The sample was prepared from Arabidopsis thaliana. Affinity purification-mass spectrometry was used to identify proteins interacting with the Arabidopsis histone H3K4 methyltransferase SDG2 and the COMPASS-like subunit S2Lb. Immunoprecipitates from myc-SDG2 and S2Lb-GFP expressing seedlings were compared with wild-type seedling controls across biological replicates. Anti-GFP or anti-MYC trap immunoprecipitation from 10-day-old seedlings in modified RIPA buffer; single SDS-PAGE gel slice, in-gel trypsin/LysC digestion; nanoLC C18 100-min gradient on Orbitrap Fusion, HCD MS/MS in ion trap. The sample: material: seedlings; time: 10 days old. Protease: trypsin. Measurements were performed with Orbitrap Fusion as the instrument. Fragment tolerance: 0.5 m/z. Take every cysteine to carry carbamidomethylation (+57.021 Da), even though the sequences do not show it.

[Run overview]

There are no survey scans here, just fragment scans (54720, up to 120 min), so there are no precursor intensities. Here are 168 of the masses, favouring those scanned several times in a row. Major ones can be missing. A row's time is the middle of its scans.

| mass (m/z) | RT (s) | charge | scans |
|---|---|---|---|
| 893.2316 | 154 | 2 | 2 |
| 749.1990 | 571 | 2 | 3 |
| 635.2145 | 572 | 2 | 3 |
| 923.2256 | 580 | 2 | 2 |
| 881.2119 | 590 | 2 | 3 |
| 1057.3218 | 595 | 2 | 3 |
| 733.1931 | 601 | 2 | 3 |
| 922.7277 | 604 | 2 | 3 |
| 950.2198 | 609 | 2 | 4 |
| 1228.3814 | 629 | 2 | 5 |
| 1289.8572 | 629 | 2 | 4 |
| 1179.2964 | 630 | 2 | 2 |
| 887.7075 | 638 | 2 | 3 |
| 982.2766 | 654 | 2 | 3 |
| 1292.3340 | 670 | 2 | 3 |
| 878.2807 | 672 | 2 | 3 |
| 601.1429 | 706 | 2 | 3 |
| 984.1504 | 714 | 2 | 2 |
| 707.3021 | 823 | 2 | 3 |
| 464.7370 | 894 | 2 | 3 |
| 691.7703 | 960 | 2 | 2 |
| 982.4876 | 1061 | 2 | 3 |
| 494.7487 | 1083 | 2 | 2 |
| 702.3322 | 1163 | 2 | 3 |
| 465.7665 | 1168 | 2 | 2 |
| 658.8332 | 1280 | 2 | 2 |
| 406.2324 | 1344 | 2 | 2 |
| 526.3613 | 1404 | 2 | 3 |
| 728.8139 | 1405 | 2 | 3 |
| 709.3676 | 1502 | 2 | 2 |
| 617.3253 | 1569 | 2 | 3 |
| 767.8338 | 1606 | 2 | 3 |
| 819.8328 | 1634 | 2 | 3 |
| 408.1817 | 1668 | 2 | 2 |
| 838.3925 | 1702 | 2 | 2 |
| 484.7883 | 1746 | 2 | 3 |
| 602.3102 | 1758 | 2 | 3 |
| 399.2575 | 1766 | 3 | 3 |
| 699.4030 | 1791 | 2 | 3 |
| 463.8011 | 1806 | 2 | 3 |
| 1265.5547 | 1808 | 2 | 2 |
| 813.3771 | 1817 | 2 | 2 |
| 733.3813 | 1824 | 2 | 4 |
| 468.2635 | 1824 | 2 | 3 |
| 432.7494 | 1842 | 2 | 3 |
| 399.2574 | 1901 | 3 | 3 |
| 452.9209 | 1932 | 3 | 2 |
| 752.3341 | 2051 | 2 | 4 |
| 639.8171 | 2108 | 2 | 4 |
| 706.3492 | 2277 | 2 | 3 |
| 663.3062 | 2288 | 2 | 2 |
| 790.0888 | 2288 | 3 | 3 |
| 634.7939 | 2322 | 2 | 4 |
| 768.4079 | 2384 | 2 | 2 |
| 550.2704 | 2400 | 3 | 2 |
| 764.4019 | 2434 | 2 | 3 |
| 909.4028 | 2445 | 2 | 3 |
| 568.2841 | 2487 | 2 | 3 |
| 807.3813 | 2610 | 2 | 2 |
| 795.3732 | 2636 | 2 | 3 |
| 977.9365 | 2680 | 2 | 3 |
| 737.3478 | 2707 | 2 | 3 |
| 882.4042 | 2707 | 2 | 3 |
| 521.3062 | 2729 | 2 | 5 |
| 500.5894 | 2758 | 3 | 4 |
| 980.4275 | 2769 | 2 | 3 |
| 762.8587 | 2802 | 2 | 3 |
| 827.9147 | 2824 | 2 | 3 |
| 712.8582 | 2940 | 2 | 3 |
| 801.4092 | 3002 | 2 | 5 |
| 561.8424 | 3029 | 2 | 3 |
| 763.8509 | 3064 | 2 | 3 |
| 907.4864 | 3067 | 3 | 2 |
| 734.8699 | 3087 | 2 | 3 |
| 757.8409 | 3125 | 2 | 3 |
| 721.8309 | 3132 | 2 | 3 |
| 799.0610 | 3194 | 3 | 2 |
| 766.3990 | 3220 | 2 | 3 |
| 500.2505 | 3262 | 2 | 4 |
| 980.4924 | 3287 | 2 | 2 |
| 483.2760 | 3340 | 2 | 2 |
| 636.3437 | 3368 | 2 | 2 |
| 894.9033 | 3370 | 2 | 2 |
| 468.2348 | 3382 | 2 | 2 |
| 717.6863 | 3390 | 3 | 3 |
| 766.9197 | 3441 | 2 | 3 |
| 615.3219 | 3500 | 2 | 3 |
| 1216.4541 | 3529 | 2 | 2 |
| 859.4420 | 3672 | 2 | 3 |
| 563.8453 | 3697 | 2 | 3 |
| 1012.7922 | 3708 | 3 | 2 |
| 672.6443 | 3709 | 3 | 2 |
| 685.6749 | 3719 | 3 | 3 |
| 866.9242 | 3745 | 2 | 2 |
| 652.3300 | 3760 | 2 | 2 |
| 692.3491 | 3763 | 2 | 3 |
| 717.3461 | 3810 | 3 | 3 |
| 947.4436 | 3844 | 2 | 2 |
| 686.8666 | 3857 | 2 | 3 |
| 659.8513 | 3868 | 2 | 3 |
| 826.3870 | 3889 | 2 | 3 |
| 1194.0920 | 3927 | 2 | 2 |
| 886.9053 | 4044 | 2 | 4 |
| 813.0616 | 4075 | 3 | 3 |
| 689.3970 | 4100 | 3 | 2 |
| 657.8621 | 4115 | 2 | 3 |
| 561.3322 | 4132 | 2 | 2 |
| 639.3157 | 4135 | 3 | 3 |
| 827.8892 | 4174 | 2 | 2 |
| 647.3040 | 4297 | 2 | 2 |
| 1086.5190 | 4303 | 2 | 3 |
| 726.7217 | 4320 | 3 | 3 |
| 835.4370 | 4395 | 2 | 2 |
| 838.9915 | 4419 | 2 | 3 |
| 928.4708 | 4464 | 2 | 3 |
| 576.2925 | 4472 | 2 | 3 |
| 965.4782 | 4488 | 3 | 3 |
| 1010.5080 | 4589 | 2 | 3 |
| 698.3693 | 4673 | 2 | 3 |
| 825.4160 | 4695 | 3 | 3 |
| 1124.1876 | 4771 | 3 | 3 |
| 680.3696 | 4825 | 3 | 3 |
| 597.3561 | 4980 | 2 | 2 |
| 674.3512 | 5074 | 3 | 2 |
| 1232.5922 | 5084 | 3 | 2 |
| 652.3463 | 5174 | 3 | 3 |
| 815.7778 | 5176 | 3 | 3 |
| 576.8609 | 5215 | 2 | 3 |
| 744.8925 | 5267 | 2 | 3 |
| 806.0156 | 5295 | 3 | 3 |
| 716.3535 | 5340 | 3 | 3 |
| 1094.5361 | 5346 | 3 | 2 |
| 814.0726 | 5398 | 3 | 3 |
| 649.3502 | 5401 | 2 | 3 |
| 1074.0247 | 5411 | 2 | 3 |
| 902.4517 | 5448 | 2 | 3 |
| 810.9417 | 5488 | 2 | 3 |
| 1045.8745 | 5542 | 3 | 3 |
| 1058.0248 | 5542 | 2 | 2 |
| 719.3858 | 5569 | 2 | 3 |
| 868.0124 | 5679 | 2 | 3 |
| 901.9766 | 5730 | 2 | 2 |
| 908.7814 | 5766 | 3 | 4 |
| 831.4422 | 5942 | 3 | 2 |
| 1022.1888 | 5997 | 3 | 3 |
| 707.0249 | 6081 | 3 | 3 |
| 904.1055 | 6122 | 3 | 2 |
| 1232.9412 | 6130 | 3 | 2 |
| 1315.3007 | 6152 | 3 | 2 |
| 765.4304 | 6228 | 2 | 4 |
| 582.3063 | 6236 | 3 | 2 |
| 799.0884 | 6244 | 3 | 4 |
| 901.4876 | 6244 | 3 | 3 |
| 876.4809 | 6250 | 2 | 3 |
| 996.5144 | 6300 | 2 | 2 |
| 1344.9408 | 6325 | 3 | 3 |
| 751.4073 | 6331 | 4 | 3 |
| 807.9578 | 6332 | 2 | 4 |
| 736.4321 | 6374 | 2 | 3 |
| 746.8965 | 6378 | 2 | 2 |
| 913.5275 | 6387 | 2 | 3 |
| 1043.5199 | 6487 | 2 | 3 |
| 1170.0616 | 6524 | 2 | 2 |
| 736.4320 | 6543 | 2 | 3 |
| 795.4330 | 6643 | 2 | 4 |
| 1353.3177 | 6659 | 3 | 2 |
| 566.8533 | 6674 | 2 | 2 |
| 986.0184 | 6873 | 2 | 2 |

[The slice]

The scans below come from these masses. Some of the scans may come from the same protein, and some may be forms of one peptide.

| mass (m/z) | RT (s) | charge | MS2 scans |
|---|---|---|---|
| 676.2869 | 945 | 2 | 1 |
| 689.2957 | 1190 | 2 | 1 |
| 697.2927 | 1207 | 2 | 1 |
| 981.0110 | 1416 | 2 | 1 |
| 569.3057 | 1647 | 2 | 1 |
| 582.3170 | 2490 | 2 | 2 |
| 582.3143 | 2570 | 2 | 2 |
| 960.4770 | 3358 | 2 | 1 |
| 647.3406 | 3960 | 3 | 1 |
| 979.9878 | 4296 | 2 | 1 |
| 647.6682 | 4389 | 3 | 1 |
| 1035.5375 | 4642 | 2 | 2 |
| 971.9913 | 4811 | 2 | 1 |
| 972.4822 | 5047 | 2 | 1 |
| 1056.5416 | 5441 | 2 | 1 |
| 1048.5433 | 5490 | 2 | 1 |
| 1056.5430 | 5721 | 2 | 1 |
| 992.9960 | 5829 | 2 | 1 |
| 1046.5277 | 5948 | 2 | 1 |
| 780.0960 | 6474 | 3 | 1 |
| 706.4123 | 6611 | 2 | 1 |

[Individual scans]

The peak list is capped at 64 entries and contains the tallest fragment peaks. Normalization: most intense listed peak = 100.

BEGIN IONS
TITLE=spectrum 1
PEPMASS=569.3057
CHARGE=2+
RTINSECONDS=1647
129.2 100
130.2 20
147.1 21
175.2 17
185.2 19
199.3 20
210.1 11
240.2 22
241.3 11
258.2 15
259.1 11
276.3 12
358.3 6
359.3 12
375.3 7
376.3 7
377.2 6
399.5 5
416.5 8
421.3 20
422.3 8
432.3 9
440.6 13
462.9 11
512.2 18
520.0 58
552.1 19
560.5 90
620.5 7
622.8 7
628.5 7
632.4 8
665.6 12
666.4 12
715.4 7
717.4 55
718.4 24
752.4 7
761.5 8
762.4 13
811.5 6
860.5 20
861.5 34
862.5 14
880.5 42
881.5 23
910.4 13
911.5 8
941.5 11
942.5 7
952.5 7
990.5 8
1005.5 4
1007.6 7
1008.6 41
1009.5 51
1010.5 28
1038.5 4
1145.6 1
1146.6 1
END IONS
Annotation: precursor-H2O^2 560.5, y6 717.4, y8 1009.5, y7 880.5, y8 iso1 1010.5, y6 iso1 718.4, y7 iso1 881.5, b2-H2O 240.2, b3 421.3, y1 175.2, b2 258.2, y6^2 359.3, b5 632.4, y5 620.5
Peptide call: KEYPNAFIR
Confidence: 99%

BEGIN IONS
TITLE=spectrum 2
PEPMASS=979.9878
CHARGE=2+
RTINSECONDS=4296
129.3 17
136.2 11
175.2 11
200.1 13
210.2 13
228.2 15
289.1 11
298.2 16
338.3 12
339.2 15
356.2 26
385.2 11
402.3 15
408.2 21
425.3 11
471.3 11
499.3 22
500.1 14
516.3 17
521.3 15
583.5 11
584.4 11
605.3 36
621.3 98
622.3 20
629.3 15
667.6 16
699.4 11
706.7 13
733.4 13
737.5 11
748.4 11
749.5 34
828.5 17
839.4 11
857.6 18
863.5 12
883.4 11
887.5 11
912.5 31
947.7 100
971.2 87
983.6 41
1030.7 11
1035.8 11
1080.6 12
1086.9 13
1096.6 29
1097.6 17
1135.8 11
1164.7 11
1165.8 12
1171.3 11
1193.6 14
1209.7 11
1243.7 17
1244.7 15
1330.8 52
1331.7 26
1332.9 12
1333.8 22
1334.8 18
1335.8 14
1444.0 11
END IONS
Annotation: y6 621.3, precursor-H2O^2 971.2, y12 1330.8, y9 983.6, y7 749.5, y8 912.5, y10 1096.6, b3 356.2, y12 iso1 1331.7, b4-NH3 499.3, y6 iso1 622.3, y10 iso1 1097.6, y11 1243.7, b4 516.3, b3-NH3 339.2, b5 629.3, y11 iso1 1244.7, b2 228.2, b10-NH3 1193.6, a2 200.1, b2-H2O 210.2, b7 863.5, b3-H2O 338.3, immonium Y 136.2, b6-NH3 699.4
Peptide call: QVQCISFIAYKP(ox)PSFTG
Confidence: 35%
Not ruled out: QVQCISFIAYKPP(ox)SFTG, probability 35%
The fragments leave the site open.

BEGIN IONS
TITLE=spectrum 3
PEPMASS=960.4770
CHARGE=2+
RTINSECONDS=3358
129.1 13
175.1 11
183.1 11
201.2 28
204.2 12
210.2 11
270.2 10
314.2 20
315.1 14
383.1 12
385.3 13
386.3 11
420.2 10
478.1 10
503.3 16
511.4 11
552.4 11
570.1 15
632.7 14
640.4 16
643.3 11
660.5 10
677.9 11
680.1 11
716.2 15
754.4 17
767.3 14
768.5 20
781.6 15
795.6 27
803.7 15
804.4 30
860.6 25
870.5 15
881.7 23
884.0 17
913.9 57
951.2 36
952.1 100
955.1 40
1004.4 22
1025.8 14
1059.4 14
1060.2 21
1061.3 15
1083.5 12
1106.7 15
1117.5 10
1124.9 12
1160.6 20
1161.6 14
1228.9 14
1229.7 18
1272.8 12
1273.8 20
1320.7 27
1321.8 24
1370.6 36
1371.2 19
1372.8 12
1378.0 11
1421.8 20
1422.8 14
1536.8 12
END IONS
Annotation: precursor-H2O^2 951.2, y14^2 804.4, b2 201.2, y11 1320.7, y15^2 860.6, y11 iso1 1321.8, y13^2 768.5, y12 1421.8, b3 314.2, y10 1160.6, y7 754.4, y6 640.4, y5 503.3, y12 iso1 1422.8, y10 iso1 1161.6, b4 385.3, y1-H2O 129.1, b2-H2O 183.1
Peptide call: SLIANTCCFVNHVTGVK
Confidence: 99%

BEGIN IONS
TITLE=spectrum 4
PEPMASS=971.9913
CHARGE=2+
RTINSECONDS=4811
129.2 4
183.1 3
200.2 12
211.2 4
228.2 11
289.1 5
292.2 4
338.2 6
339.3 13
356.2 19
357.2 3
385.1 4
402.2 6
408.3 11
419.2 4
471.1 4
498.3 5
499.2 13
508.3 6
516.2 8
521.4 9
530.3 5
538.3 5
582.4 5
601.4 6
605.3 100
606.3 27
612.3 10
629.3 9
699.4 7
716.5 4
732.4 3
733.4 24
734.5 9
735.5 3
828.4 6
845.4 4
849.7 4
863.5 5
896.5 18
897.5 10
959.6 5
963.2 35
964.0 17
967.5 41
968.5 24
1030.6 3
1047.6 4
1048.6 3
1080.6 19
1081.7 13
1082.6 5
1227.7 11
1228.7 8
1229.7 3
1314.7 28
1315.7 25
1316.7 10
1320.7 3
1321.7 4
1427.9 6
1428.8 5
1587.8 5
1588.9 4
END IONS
Annotation: y6 605.3, y9 967.5, precursor-H2O^2 963.2, y12 1314.7, y6 iso1 606.3, y12 iso1 1315.7, y9 iso1 968.5, y7 733.4, y10 1080.6, b3 356.2, y8 896.5, b4-NH3 499.2, b3-NH3 339.3, y10 iso1 1081.7, a2 200.2, b2 228.2, y11 1227.7, y8 iso1 897.5, b5-NH3 612.3, y7 iso1 734.5, b5 629.3, y11 iso1 1228.7, b4 516.2, b6-NH3 699.4, y5 508.3, a5 601.4, b3-H2O 338.2, y13 1427.9, b7 863.5, b8-NH3 959.6, y14 1587.8, b4-H2O 498.3, y13 iso1 1428.8, y14 iso1 1588.9, b2-NH3 211.2, b7-H2O 845.4, b9 1047.6, b11-NH3 1321.7, b11-H2O 1320.7, b9-NH3 1030.6, b3 iso1 357.2, b9 iso1 1048.6
Peptide call: QVQCISFIAYKPPSFTG
Confidence: 99%

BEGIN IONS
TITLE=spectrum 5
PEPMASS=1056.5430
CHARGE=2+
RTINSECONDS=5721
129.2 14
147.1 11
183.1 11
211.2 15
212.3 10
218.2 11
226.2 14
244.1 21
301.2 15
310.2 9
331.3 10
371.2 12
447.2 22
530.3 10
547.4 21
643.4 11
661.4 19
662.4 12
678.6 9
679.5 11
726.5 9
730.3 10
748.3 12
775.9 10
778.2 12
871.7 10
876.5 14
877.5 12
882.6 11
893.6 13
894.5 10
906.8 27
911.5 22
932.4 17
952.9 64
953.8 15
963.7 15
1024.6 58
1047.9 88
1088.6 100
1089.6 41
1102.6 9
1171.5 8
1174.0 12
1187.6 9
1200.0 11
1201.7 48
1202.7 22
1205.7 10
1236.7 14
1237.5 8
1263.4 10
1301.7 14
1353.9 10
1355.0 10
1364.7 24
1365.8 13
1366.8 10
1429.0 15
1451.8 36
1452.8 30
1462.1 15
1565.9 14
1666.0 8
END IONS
Annotation: y10 1088.6, precursor-H2O^2 1047.9, b8 1024.6, y11 1201.7, y10 iso1 1089.6, y13 1451.8, y13 iso1 1452.8, y12 1364.7, b7 911.5, y11 iso1 1202.7, b3 447.2, y5 547.4, b5 661.4, b2-NH3 301.2, b10 1236.7, b13 1565.9, y8 876.5, y1-H2O 129.2, y12 iso1 1365.8, b7-H2O 893.6, y6 662.4, b6 748.3, y1 147.1, y2 218.2, b5-H2O 643.4, b4-H2O or y5-NH3 530.3, y3 331.3, b6-H2O 730.3, y13^2 726.5, b10 iso1 1237.5, y15 1666.0
Peptide call: (ac)-KFETLSYLPDLTDSELAK
Confidence: 60%

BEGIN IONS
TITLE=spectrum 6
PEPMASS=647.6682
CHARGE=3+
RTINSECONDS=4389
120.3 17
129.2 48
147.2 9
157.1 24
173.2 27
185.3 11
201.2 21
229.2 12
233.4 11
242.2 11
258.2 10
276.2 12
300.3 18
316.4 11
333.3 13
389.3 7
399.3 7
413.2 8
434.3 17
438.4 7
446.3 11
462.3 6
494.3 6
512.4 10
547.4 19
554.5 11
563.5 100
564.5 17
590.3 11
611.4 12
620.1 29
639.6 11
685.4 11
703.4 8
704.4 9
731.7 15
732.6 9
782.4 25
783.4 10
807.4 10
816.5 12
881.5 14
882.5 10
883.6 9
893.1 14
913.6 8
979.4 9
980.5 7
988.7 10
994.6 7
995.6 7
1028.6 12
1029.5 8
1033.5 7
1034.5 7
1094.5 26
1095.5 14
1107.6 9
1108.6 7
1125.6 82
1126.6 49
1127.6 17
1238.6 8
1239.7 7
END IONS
Annotation: y10^2 563.5, y10 1125.6, y10 iso1 1126.6, a2 or y1-H2O 129.2, y11^2 620.1, b2 157.1, a5 434.3, immonium F 120.3, y16^2 893.1, y5 611.4, y9 or b10 1028.6, b8 816.5, b7-H2O 685.4, b6 590.3, b3 258.2, y4 512.4, y1 147.2, y10-H2O 1107.6, b9 or y8 913.6, b7 703.4, y11 1238.6, y11 iso1 1239.7, y10-H2O iso1 1108.6, y3 399.3, y4-H2O 494.3, b5 462.3
Peptide call: GVTGFQILPN(deam)GNMVLHDK
Confidence: 90%
Not ruled out: GVTGFQILPNGN(deam)MVLHDK, probability 5%
The fragments leave the site open.

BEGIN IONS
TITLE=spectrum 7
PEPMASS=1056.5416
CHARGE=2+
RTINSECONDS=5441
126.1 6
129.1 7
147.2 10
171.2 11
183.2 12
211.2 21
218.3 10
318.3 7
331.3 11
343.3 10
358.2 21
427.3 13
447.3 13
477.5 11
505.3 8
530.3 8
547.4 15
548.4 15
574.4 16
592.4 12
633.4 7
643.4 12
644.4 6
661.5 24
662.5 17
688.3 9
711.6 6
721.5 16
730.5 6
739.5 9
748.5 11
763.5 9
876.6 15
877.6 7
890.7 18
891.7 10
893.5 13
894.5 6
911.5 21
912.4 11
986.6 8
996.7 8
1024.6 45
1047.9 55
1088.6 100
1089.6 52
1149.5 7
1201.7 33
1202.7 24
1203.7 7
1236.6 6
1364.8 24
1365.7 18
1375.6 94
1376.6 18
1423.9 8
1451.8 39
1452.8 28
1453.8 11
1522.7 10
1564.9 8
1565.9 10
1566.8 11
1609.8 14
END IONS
Annotation: y10 1088.6, precursor-H2O^2 1047.9, y10 iso1 1089.6, b8 1024.6, y13 1451.8, y11 1201.7, y13 iso1 1452.8, y11 iso1 1202.7, b5 661.5, y12 1364.8, b7 911.5, y12 iso1 1365.7, y6 662.5, y5 547.4, y8 876.6, b3 447.3, b7-H2O 893.5, b5-H2O 643.4, y11-H2O^2 592.4, b7 iso1 912.4, y3 331.3, b13 iso1 1566.8, b1 171.2, b6 748.5, y2 218.3, b13 1565.9, y1 147.2, y7 763.5, y14 1564.9, b4-H2O or y5-NH3 530.3, a8 996.7, y1-H2O 129.1, b2 318.3, y8 iso1 877.6, a5 633.4, b6-H2O 730.5, b10 1236.6
Peptide call: (ac)-KFETLSYLPDLTDSELAK
Confidence: 90%

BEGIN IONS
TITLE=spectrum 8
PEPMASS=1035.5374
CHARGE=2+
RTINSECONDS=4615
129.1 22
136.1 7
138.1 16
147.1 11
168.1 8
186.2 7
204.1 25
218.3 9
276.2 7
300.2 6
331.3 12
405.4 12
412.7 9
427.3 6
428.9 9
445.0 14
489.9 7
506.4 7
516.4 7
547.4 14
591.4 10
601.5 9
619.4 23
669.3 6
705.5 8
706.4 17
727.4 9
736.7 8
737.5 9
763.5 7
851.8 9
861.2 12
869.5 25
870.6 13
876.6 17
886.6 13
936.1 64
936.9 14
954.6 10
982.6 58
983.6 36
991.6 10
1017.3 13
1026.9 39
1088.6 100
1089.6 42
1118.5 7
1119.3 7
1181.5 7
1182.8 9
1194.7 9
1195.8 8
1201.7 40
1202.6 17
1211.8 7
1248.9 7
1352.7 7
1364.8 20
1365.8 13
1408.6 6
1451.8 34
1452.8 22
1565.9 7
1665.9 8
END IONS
Compared with scan 7, the neutral mass is about 42.01 Da lighter. The peaks in common include that scan's y3, y5, y7, y8, y10, y11, y12 and y13. Shifted by that mass: that scan's b2 to 276.2, b3 to 405.4, b5 to 619.4, b6 to 706.4, b7 to 869.5.
Annotation: y10 1088.6, b8 982.6, y10 iso1 1089.6, y11 1201.7, precursor-H2O^2 1026.9, b8 iso1 983.6, y13 1451.8, b7 869.5, b5 619.4, y13 iso1 1452.8, y12 1364.8, y11 iso1 1202.6, y8 876.6, b6 706.4, y5 547.4, b7 iso1 870.6, y12 iso1 1365.8, b3 405.4, y3 331.3, y1 147.1, a5 591.4, y9 991.6, a8 954.6, b5-H2O or y11^2 601.5, b10 1194.7, y2 218.3, b10 iso1 1195.8, y15 1665.9, b2 276.2, immonium Y 136.1, b4 506.4, y7 763.5
Peptide call: KFETLSYLPDLTDSELAK
Confidence: 99%

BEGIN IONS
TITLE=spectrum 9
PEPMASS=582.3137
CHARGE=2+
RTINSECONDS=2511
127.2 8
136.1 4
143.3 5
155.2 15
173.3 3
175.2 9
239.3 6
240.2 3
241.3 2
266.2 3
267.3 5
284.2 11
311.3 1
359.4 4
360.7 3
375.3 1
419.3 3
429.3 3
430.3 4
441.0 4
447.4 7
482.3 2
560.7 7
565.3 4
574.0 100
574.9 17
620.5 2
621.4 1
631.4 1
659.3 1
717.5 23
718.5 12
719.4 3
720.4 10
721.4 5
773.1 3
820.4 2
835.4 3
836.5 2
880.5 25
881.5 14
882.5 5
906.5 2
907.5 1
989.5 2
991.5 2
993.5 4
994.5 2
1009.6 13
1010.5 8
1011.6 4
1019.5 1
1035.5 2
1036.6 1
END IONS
Relative to scan 1, this peptide measures about 26.02 Da heavier. The peaks in common include scan 1's y1, y6, y6^2, y7 and y8. Shifted by that mass: scan 1's b2 to 284.2, b3 to 447.4.
Annotation: y7 880.5, y6 717.5, b1 155.2, y7 iso1 881.5, y8 1009.6, y6 iso1 718.5, b2 284.2, y1 175.2, y8 iso1 1010.5, a1 127.2, b3 447.4, b2-NH3 267.3, b3-NH3 430.3, immonium Y 136.1, y6^2 359.4, y7^2 441.0, b2-H2O 266.2, a3 419.3, b3-H2O 429.3, b8 989.5
Peptide call: (+26)-KEYPNAFIR
Confidence: 90%

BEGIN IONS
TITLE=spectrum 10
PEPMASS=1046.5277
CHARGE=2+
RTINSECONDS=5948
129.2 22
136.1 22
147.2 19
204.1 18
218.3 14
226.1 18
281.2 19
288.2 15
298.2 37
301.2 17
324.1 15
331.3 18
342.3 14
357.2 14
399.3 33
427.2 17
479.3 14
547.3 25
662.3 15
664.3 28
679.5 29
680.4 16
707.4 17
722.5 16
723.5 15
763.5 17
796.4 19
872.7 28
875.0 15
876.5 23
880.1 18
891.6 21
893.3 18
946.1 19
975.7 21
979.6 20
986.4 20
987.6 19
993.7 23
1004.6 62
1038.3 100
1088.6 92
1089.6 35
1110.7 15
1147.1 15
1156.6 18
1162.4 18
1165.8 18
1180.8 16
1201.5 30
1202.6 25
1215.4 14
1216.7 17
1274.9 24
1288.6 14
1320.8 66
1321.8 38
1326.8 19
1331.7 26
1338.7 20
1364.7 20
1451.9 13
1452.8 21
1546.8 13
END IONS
Compared with scan 8, this peptide measures about 21.98 Da heavier. Recurring here: that scan's y1, y2, y3, y5, y7, y8, y10 and y12. Shifted by that mass: that scan's b3 to 427.2, b7 to 891.6, b8 to 1004.6, b10 to 1216.7.
Annotation: y10 1088.6, b8 1004.6, y10 iso1 1089.6, a3 399.3, y5 547.3, y8 876.5, y1-H2O 129.2, immonium Y 136.1, b7 891.6, y12 1364.7, b8-H2O 986.4, y1 147.2, y3 331.3, b3 427.2, b10 1216.7, y7 763.5, y6 662.3, y2 218.3
Peptide call: KFETLSYLPDLTDSELAK plus a sodium ion in place of a proton (+21.982 Da), site not determined
Confidence: 90%

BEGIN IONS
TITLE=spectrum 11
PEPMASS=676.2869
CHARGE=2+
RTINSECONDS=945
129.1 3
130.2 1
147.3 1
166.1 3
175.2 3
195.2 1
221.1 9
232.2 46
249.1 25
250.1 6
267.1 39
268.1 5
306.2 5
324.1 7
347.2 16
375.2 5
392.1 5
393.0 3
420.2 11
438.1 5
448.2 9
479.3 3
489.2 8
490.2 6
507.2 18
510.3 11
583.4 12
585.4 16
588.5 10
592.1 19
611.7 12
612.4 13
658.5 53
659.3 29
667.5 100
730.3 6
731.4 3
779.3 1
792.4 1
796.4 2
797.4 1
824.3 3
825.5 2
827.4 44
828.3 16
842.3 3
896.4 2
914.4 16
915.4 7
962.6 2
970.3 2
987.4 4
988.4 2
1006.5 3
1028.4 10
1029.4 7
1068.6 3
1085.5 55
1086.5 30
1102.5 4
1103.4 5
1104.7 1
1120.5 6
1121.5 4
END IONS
Annotation: precursor-H2O^2 667.5, y10 1085.5, y2 232.2, y7 827.4, b2 267.1, y10 iso1 1086.5, b2-H2O 249.1, b5-H2O 507.2, y3 347.2, y7 iso1 828.3, y8 914.4, y11^2 611.7, y4 510.3, b4-H2O 420.2, y9 1028.4, b3 324.1, y8 iso1 915.4, y9 iso1 1029.4, y6 730.3, b10 1120.5, b3-H2O 306.2, b4 438.1, b10-NH3 1103.4, b10-H2O 1102.5, b10 iso1 1121.5, b9-H2O 987.4, y1 175.2, b8-H2O 824.3, y6 iso1 731.4, b8 842.3, y8-H2O 896.4
Peptide call: EHGNSPGYYDGR
Confidence: 99%

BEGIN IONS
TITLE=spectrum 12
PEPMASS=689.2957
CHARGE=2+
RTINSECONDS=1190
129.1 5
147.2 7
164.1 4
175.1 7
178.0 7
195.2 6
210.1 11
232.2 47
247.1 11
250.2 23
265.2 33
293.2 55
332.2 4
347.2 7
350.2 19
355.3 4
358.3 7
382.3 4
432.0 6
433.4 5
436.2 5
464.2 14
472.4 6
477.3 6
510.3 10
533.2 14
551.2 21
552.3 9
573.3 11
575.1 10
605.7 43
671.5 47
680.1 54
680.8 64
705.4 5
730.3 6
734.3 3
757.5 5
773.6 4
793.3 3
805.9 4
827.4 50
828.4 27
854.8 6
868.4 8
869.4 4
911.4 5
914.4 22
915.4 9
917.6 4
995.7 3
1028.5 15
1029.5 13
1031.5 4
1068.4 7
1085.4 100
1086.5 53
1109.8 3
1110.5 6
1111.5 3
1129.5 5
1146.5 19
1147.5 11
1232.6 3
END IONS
Compared with scan 11, the neutral mass is about 26.02 Da heavier. The peaks in common include scan 11's y2, y3, y4, y6, y7, y8, y9 and y10. Moved by the same mass: that scan's b2 to 293.2, b3 to 350.2, b4 to 464.2, b8 to 868.4, b10 to 1146.5.
Annotation: y10 1085.4, b2 293.2, precursor-H2O^2 680.1, y10 iso1 1086.5, y7 827.4, y2 232.2, a2 265.2, y7 iso1 828.4, y8 914.4, b5 551.2, b3 350.2, b10 1146.5, y9 1028.5, b4 464.2, b5-H2O 533.2, b10 iso1 1147.5, y4 510.3, y8 iso1 915.4, b5 iso1 552.3, b8 868.4, y10-NH3 1068.4, y1 175.1, y3 347.2, y6 730.3, a4 436.2, b10-NH3 1129.5, b7 705.4, b8 iso1 869.4, b3-H2O 332.2, b9 1031.5
Peptide call: (+26)-EHGNSPGYYDGR
Confidence: 55%

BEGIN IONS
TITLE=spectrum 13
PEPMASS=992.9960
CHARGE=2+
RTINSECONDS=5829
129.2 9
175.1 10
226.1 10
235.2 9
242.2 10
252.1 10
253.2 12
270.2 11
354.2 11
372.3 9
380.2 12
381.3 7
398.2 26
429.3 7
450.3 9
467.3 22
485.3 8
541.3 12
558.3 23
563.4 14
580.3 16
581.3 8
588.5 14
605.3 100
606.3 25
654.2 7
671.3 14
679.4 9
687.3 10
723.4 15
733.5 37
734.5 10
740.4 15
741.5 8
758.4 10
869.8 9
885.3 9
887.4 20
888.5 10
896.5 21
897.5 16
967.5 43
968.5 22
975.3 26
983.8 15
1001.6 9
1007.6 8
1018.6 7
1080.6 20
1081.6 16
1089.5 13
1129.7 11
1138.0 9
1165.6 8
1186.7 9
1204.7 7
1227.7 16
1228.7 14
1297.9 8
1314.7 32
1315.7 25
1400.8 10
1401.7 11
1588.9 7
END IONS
Relative to scan 4, this peptide measures about 42.01 Da heavier. Shared peaks include that scan's y6, y7, y8, y9, y10, y11 and y12. Shifted by that mass: scan 4's b2 to 270.2, b3 to 398.2, b4 to 558.3, b5 to 671.3, b9 to 1089.5.
Annotation: y6 605.3, y9 967.5, y7 733.5, y12 1314.7, b3 398.2, y12 iso1 1315.7, y6 iso1 606.3, b4 558.3, y9 iso1 968.5, y8 896.5, y10 1080.6, b7-H2O 887.4, y11 1227.7, y10 iso1 1081.6, b6-H2O 740.4, b5 671.3, y11 iso1 1228.7, b9 1089.5, b2-NH3 253.2, b4-NH3 541.3, b3-H2O 380.2, b2 270.2, b2-H2O 252.1, a2 242.2, b6 758.4, y7 iso1 734.5, b8-NH3 1001.6, b5-NH3 654.2, b8 1018.6
Peptide call: (ac)-QVQCISFIAYKPPSFTG
Confidence: 75%

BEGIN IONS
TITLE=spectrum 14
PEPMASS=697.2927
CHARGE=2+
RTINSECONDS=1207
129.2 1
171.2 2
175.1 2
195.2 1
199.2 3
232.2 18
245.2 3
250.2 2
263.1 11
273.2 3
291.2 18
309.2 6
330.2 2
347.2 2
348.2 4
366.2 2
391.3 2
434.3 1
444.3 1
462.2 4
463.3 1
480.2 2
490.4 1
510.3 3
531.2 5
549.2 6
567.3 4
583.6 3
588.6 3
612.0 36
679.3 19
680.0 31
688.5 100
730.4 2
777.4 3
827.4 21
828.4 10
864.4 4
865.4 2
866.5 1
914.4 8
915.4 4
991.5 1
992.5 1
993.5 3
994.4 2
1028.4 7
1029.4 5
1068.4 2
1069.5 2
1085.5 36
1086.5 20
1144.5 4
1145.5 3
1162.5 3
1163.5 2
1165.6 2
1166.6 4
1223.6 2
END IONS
Relative to scan 11, the neutral mass is about 42.01 Da heavier. The peaks in common include scan 11's y2, y3, y4, y7, y8, y9, y10 and y11^2. Moved by the same mass: that scan's b2 to 309.2, b3 to 366.2, b4 to 480.2, b10 to 1162.5.
Annotation: precursor-H2O^2 688.5, y10 1085.5, y11^2 612.0, y7 827.4, y10 iso1 1086.5, y2 232.2, b2-H2O 291.2, y7 iso1 828.4, y8 914.4, y9 1028.4, b5-H2O 549.2, b2 309.2, b10-H2O 1144.5, b3-H2O 348.2, b5 567.3, y8 iso1 915.4, b4-H2O 462.2, b10 1162.5, y4 510.3, y3 347.2, y1 175.1, b3 366.2, b10 iso1 1163.5, y10-NH3 1068.4, b4 480.2, y10-NH3 iso1 1069.5
Peptide call: (ac)-EHGNSPGYYDGR
Confidence: 80%

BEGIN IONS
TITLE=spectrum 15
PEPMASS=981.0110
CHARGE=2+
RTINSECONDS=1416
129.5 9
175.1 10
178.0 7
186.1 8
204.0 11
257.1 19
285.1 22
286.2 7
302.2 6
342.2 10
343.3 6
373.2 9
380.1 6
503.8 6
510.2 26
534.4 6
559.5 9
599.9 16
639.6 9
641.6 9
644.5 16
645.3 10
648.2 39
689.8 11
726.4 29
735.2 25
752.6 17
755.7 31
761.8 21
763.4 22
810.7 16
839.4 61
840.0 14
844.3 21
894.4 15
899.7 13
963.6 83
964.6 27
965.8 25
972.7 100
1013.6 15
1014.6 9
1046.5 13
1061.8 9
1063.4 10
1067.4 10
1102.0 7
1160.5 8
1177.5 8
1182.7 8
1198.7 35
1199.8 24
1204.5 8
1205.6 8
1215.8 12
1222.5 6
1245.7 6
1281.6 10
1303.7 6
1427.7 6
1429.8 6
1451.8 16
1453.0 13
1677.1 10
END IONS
Annotation: y16^2 839.4, y10 1198.7, y13^2 726.4, b5 510.2, y10 iso1 1199.8, b8 or y6 763.4, b2 285.1, y14^2 761.8, a2 or y2-NH3 257.1, y13 1451.8, y10^2 or b12^2 599.9, y15^2 810.7, y5-H2O 644.5, y1 175.1, b13-H2O 1281.6, y16 1677.1, b3 342.2, y4 534.4, b14 1427.7
Peptide call: HFGPAPGVPHSNTKPYVR
Confidence: 99%

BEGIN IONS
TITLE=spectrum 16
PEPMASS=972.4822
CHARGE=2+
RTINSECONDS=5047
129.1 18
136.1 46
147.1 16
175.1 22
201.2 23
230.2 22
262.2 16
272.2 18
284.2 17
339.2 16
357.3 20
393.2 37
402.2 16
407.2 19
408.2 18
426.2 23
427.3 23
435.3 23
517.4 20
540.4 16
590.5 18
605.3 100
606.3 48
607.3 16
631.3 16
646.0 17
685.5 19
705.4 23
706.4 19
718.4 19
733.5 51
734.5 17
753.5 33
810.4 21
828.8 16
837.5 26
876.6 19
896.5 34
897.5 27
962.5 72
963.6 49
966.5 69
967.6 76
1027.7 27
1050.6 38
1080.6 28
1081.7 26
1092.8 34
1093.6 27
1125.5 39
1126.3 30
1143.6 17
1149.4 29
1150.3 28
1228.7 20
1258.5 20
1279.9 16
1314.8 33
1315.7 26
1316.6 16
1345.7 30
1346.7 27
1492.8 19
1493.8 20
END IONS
Relative to scan 4, this peptide measures about 0.98 Da heavier. Shared peaks include that scan's y6, y7, y8, y9, y10 and y12.
Annotation: y6 605.3, y9 967.6, y7 733.5, y6 iso1 606.3, immonium Y 136.1, y4-H2O 393.2, y8 896.5, y12 1314.8, y10 1080.6, y12 iso1 1315.7, a2 201.2, b3 357.3, b4 517.4, y7 iso1 734.5, b3-H2O 339.2
Peptide call: Q(deam)VQCISFIAYKPPSFTG
Confidence: 95%

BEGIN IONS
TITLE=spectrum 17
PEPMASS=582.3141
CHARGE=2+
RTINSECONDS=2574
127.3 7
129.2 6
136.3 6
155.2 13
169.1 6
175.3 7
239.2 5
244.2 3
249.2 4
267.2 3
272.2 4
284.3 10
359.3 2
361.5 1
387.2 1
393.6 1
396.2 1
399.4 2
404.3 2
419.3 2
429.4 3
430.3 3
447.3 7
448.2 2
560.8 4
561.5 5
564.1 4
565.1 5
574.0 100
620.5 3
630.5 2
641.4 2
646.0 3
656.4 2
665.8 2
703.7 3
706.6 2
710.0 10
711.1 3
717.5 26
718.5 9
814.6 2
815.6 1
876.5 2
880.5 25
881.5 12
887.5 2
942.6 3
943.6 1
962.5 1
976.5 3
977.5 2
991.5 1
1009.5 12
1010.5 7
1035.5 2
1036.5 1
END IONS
The same precursor as scan 9. The peaks in common include scan 9's b1, b2, b3, y1, y6, y6^2, y7 and y8.
Annotation: y6 717.5, y7 880.5, b1 155.2, y8 1009.5, y7 iso1 881.5, b2 284.3, y6 iso1 718.5, y1 175.3, b3 447.3, y8 iso1 1010.5, a1 127.3, immonium Y 136.3, b2-NH3 267.2, b3-NH3 430.3, b3-H2O 429.4, y5 620.5, y6^2 359.3, b3 iso1 448.2, a3 419.3
Peptide call: (+26)-KEYPNAFIR
Confidence: 85%

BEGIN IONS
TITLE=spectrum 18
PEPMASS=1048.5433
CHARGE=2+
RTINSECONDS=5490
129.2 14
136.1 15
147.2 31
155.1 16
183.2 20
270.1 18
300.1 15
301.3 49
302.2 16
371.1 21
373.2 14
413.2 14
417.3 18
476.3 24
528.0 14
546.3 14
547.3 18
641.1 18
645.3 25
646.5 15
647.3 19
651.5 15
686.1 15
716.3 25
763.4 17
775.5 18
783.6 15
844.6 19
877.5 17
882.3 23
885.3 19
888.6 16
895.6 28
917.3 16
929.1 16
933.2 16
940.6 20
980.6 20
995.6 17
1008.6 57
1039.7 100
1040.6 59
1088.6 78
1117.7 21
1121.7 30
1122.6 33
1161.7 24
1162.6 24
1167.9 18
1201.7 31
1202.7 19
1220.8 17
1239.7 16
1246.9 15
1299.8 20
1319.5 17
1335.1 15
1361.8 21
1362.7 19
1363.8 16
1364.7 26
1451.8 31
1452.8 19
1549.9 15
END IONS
Relative to scan 8, the neutral mass is about 26.01 Da heavier. Recurring here: scan 8's y1, y5, y7, y10, y11, y12 and y13. Shifted by that mass: that scan's b7 to 895.6, b8 to 1008.6.
Annotation: precursor-H2O^2 1039.7, y10 1088.6, b8 1008.6, y1 147.2, y13 1451.8, y11 1201.7, b7 895.6, y12 1364.7, b5 or y6-NH3 645.3, a8 980.6, y11 iso1 1202.7, y13 iso1 1452.8, b13^2 775.5, y5 547.3, y7 763.4, b7-H2O 877.5, b1 155.1, b13 1549.9, immonium Y 136.1, y1-H2O 129.2, b3-H2O 413.2
Peptide call: (+26)-KFETLSYLPDLTDSELAK
Confidence: 60%

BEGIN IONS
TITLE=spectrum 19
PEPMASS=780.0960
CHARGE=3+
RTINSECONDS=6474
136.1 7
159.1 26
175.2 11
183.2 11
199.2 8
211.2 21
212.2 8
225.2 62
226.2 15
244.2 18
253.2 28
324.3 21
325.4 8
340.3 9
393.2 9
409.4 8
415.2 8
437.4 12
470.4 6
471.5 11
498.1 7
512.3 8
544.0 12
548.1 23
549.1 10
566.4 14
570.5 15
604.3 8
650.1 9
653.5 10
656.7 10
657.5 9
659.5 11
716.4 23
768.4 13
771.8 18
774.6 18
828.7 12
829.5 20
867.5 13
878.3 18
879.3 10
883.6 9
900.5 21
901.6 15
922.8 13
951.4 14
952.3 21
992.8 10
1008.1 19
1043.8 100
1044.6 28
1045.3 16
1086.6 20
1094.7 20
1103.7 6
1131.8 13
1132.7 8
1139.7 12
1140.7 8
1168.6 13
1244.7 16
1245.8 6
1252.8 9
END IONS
Annotation: immonium W 159.1, y6 716.4, b3 324.3, b2 211.2, y8 900.5, y7 829.5, y9 1086.6, y17^2 1008.1, y15^2 878.3, b10^2 570.5, b5-H2O 566.4, b10 1139.7, b4 437.4, y9^2 544.0, y14^2 828.7, a2 183.2, y5 659.5, y1 175.2, b11 1252.8, b10 iso1 1140.7, y4 512.3, a4 409.4, y7^2 415.2
Peptide call: LPIIFVVENNLWAIGM(ox)SHLR
Confidence: 99%

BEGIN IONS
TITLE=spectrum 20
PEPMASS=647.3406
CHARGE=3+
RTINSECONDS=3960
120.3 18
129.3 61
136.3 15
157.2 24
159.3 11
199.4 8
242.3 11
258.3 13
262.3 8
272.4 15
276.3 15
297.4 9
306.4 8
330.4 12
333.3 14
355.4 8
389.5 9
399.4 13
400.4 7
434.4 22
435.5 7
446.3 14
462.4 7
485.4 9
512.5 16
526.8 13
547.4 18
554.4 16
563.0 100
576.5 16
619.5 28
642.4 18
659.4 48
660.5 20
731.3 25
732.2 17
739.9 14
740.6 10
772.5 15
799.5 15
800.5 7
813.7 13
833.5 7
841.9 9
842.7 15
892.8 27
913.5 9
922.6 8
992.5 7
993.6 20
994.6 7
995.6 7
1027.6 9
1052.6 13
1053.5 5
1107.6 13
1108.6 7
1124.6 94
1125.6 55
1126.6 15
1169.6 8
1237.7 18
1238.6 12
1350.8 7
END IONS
Relative to scan 6, this peptide measures about 0.98 Da lighter. Shared peaks include that scan's b2, b3, b5, y3, y4 and y16^2.
Annotation: y10^2 563.0, y10 1124.6, a2 or y1-H2O 129.3, y10 iso1 1125.6, y11^2 619.5, y16^2 892.8, b2 157.2, a5 434.4, immonium F 120.3, y11 1237.7, y4 512.5, b8-NH3 799.5, y13^2 739.9, y14^2 813.7, b3 258.3, y3 399.4, y11 iso1 1238.6, y15^2 841.9, y8 or b9 913.5, y9 or b10 1027.6, y5^2 306.4, y2 262.3, b8-NH3 iso1 800.5, b5 462.4, y12 1350.8
Peptide call: GVTGFQILPNGNMVLHDK
Confidence: 99%

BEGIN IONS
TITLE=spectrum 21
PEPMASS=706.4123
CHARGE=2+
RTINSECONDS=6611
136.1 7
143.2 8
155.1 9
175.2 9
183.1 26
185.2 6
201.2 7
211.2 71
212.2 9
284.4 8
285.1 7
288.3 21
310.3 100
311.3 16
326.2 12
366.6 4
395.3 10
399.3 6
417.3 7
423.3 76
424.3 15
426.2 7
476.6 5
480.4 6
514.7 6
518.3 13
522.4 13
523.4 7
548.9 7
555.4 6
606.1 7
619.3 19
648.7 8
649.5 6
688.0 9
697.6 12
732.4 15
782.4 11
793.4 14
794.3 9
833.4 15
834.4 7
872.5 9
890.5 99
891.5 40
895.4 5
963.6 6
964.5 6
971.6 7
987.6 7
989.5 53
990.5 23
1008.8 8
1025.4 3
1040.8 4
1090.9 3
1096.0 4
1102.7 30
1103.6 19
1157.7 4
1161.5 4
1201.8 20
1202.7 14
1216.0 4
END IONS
Annotation: b3 310.3, y8 890.5, b4 423.3, b2 211.2, y9 989.5, y8 iso1 891.5, y10 1102.7, a2 183.1, y9 iso1 990.5, y2 288.3, y11 1201.8, y10 iso1 1103.6, y5 619.3, b4 iso1 424.3, y6 732.4, y7 833.4, b8 793.4, y11 iso1 1202.7, y4 518.3, b5 522.4, precursor-H2O^2 697.6, a4 395.3, y8-H2O 872.5, b8 iso1 794.3, y1 175.2, y7 iso1 834.4, y9-H2O 971.6, y7^2 417.3, y6^2 366.6
Peptide call: (+26)-IAVLVGTITDDLR
Confidence: 85%

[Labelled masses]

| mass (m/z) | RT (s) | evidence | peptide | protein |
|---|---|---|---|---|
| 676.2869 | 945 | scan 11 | EHGNSPGYYDGR | RBCS-1A |
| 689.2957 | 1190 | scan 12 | (+26)-EHGNSPGYYDGR (uncertain) | RBCS-1A, if the peptide is right |
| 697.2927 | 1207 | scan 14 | (ac)-EHGNSPGYYDGR (uncertain) | RBCS-1A, if the peptide is right |
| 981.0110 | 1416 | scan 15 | HFGPAPGVPHSNTKPYVR | RPL18C |
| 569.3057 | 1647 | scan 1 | KEYPNAFIR | RBCS-1A |
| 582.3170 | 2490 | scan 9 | (+26)-KEYPNAFIR | RBCS-1A |
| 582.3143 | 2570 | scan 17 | (+26)-KEYPNAFIR | RBCS-1A |
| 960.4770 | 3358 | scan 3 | SLIANTCCFVNHVTGVK | LYSA1 (or a close relative) |
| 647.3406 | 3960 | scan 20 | GVTGFQILPNGNMVLHDK | At1g78820 |
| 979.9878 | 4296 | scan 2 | QVQCISFIAYKP(ox)PSFTG (only a guess) | RBCS-1A, if the peptide is right |
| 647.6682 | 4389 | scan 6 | GVTGFQILPN(deam)GNMVLHDK (site uncertain) | At1g78820 |
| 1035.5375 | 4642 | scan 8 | KFETLSYLPDLTDSELAK | RBCS-1A |
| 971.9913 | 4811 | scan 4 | QVQCISFIAYKPPSFTG | RBCS-1A |
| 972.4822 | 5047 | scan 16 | Q(deam)VQCISFIAYKPPSFTG | RBCS-1A |
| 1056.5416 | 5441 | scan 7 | (ac)-KFETLSYLPDLTDSELAK | RBCS-1A |
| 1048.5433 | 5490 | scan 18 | (+26)-KFETLSYLPDLTDSELAK (uncertain) | RBCS-1A, if the peptide is right |
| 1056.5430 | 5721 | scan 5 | (ac)-KFETLSYLPDLTDSELAK (uncertain) | RBCS-1A, if the peptide is right |
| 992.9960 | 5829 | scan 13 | (ac)-QVQCISFIAYKPPSFTG (uncertain) | RBCS-1A, if the peptide is right |
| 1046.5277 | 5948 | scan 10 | KFETLSYLPDLTDSELAK, carrying a sodium ion in place of a proton (+21.982 Da) at an undetermined site | RBCS-1A |
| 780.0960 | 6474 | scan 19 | LPIIFVVENNLWAIGM(ox)SHLR | PDH-E1 ALPHA |
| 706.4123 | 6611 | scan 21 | (+26)-IAVLVGTITDDLR | RPL18C (or a close relative) |

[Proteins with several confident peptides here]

- Scans 1, 4, 7, 8, 9, 10, 11, 16 and 17: 4 peptides of Ribulose bisphosphate carboxylase small subunit 1A, chloroplastic (RBCS-1A, P10795). These scans cover residues 66-83, 109-120, 147-155 and 164-180 of its 180 residues. Scans 2, 5, 12, 13, 14 and 18 may belong here too.
- Scans 15 and 21: 2 peptides of Large ribosomal subunit protein eL18x (RPL18C, Q940B0). These scans cover residues 78-90 and 150-167 of its 187 residues. 1 of the peptides could also come from a close relative.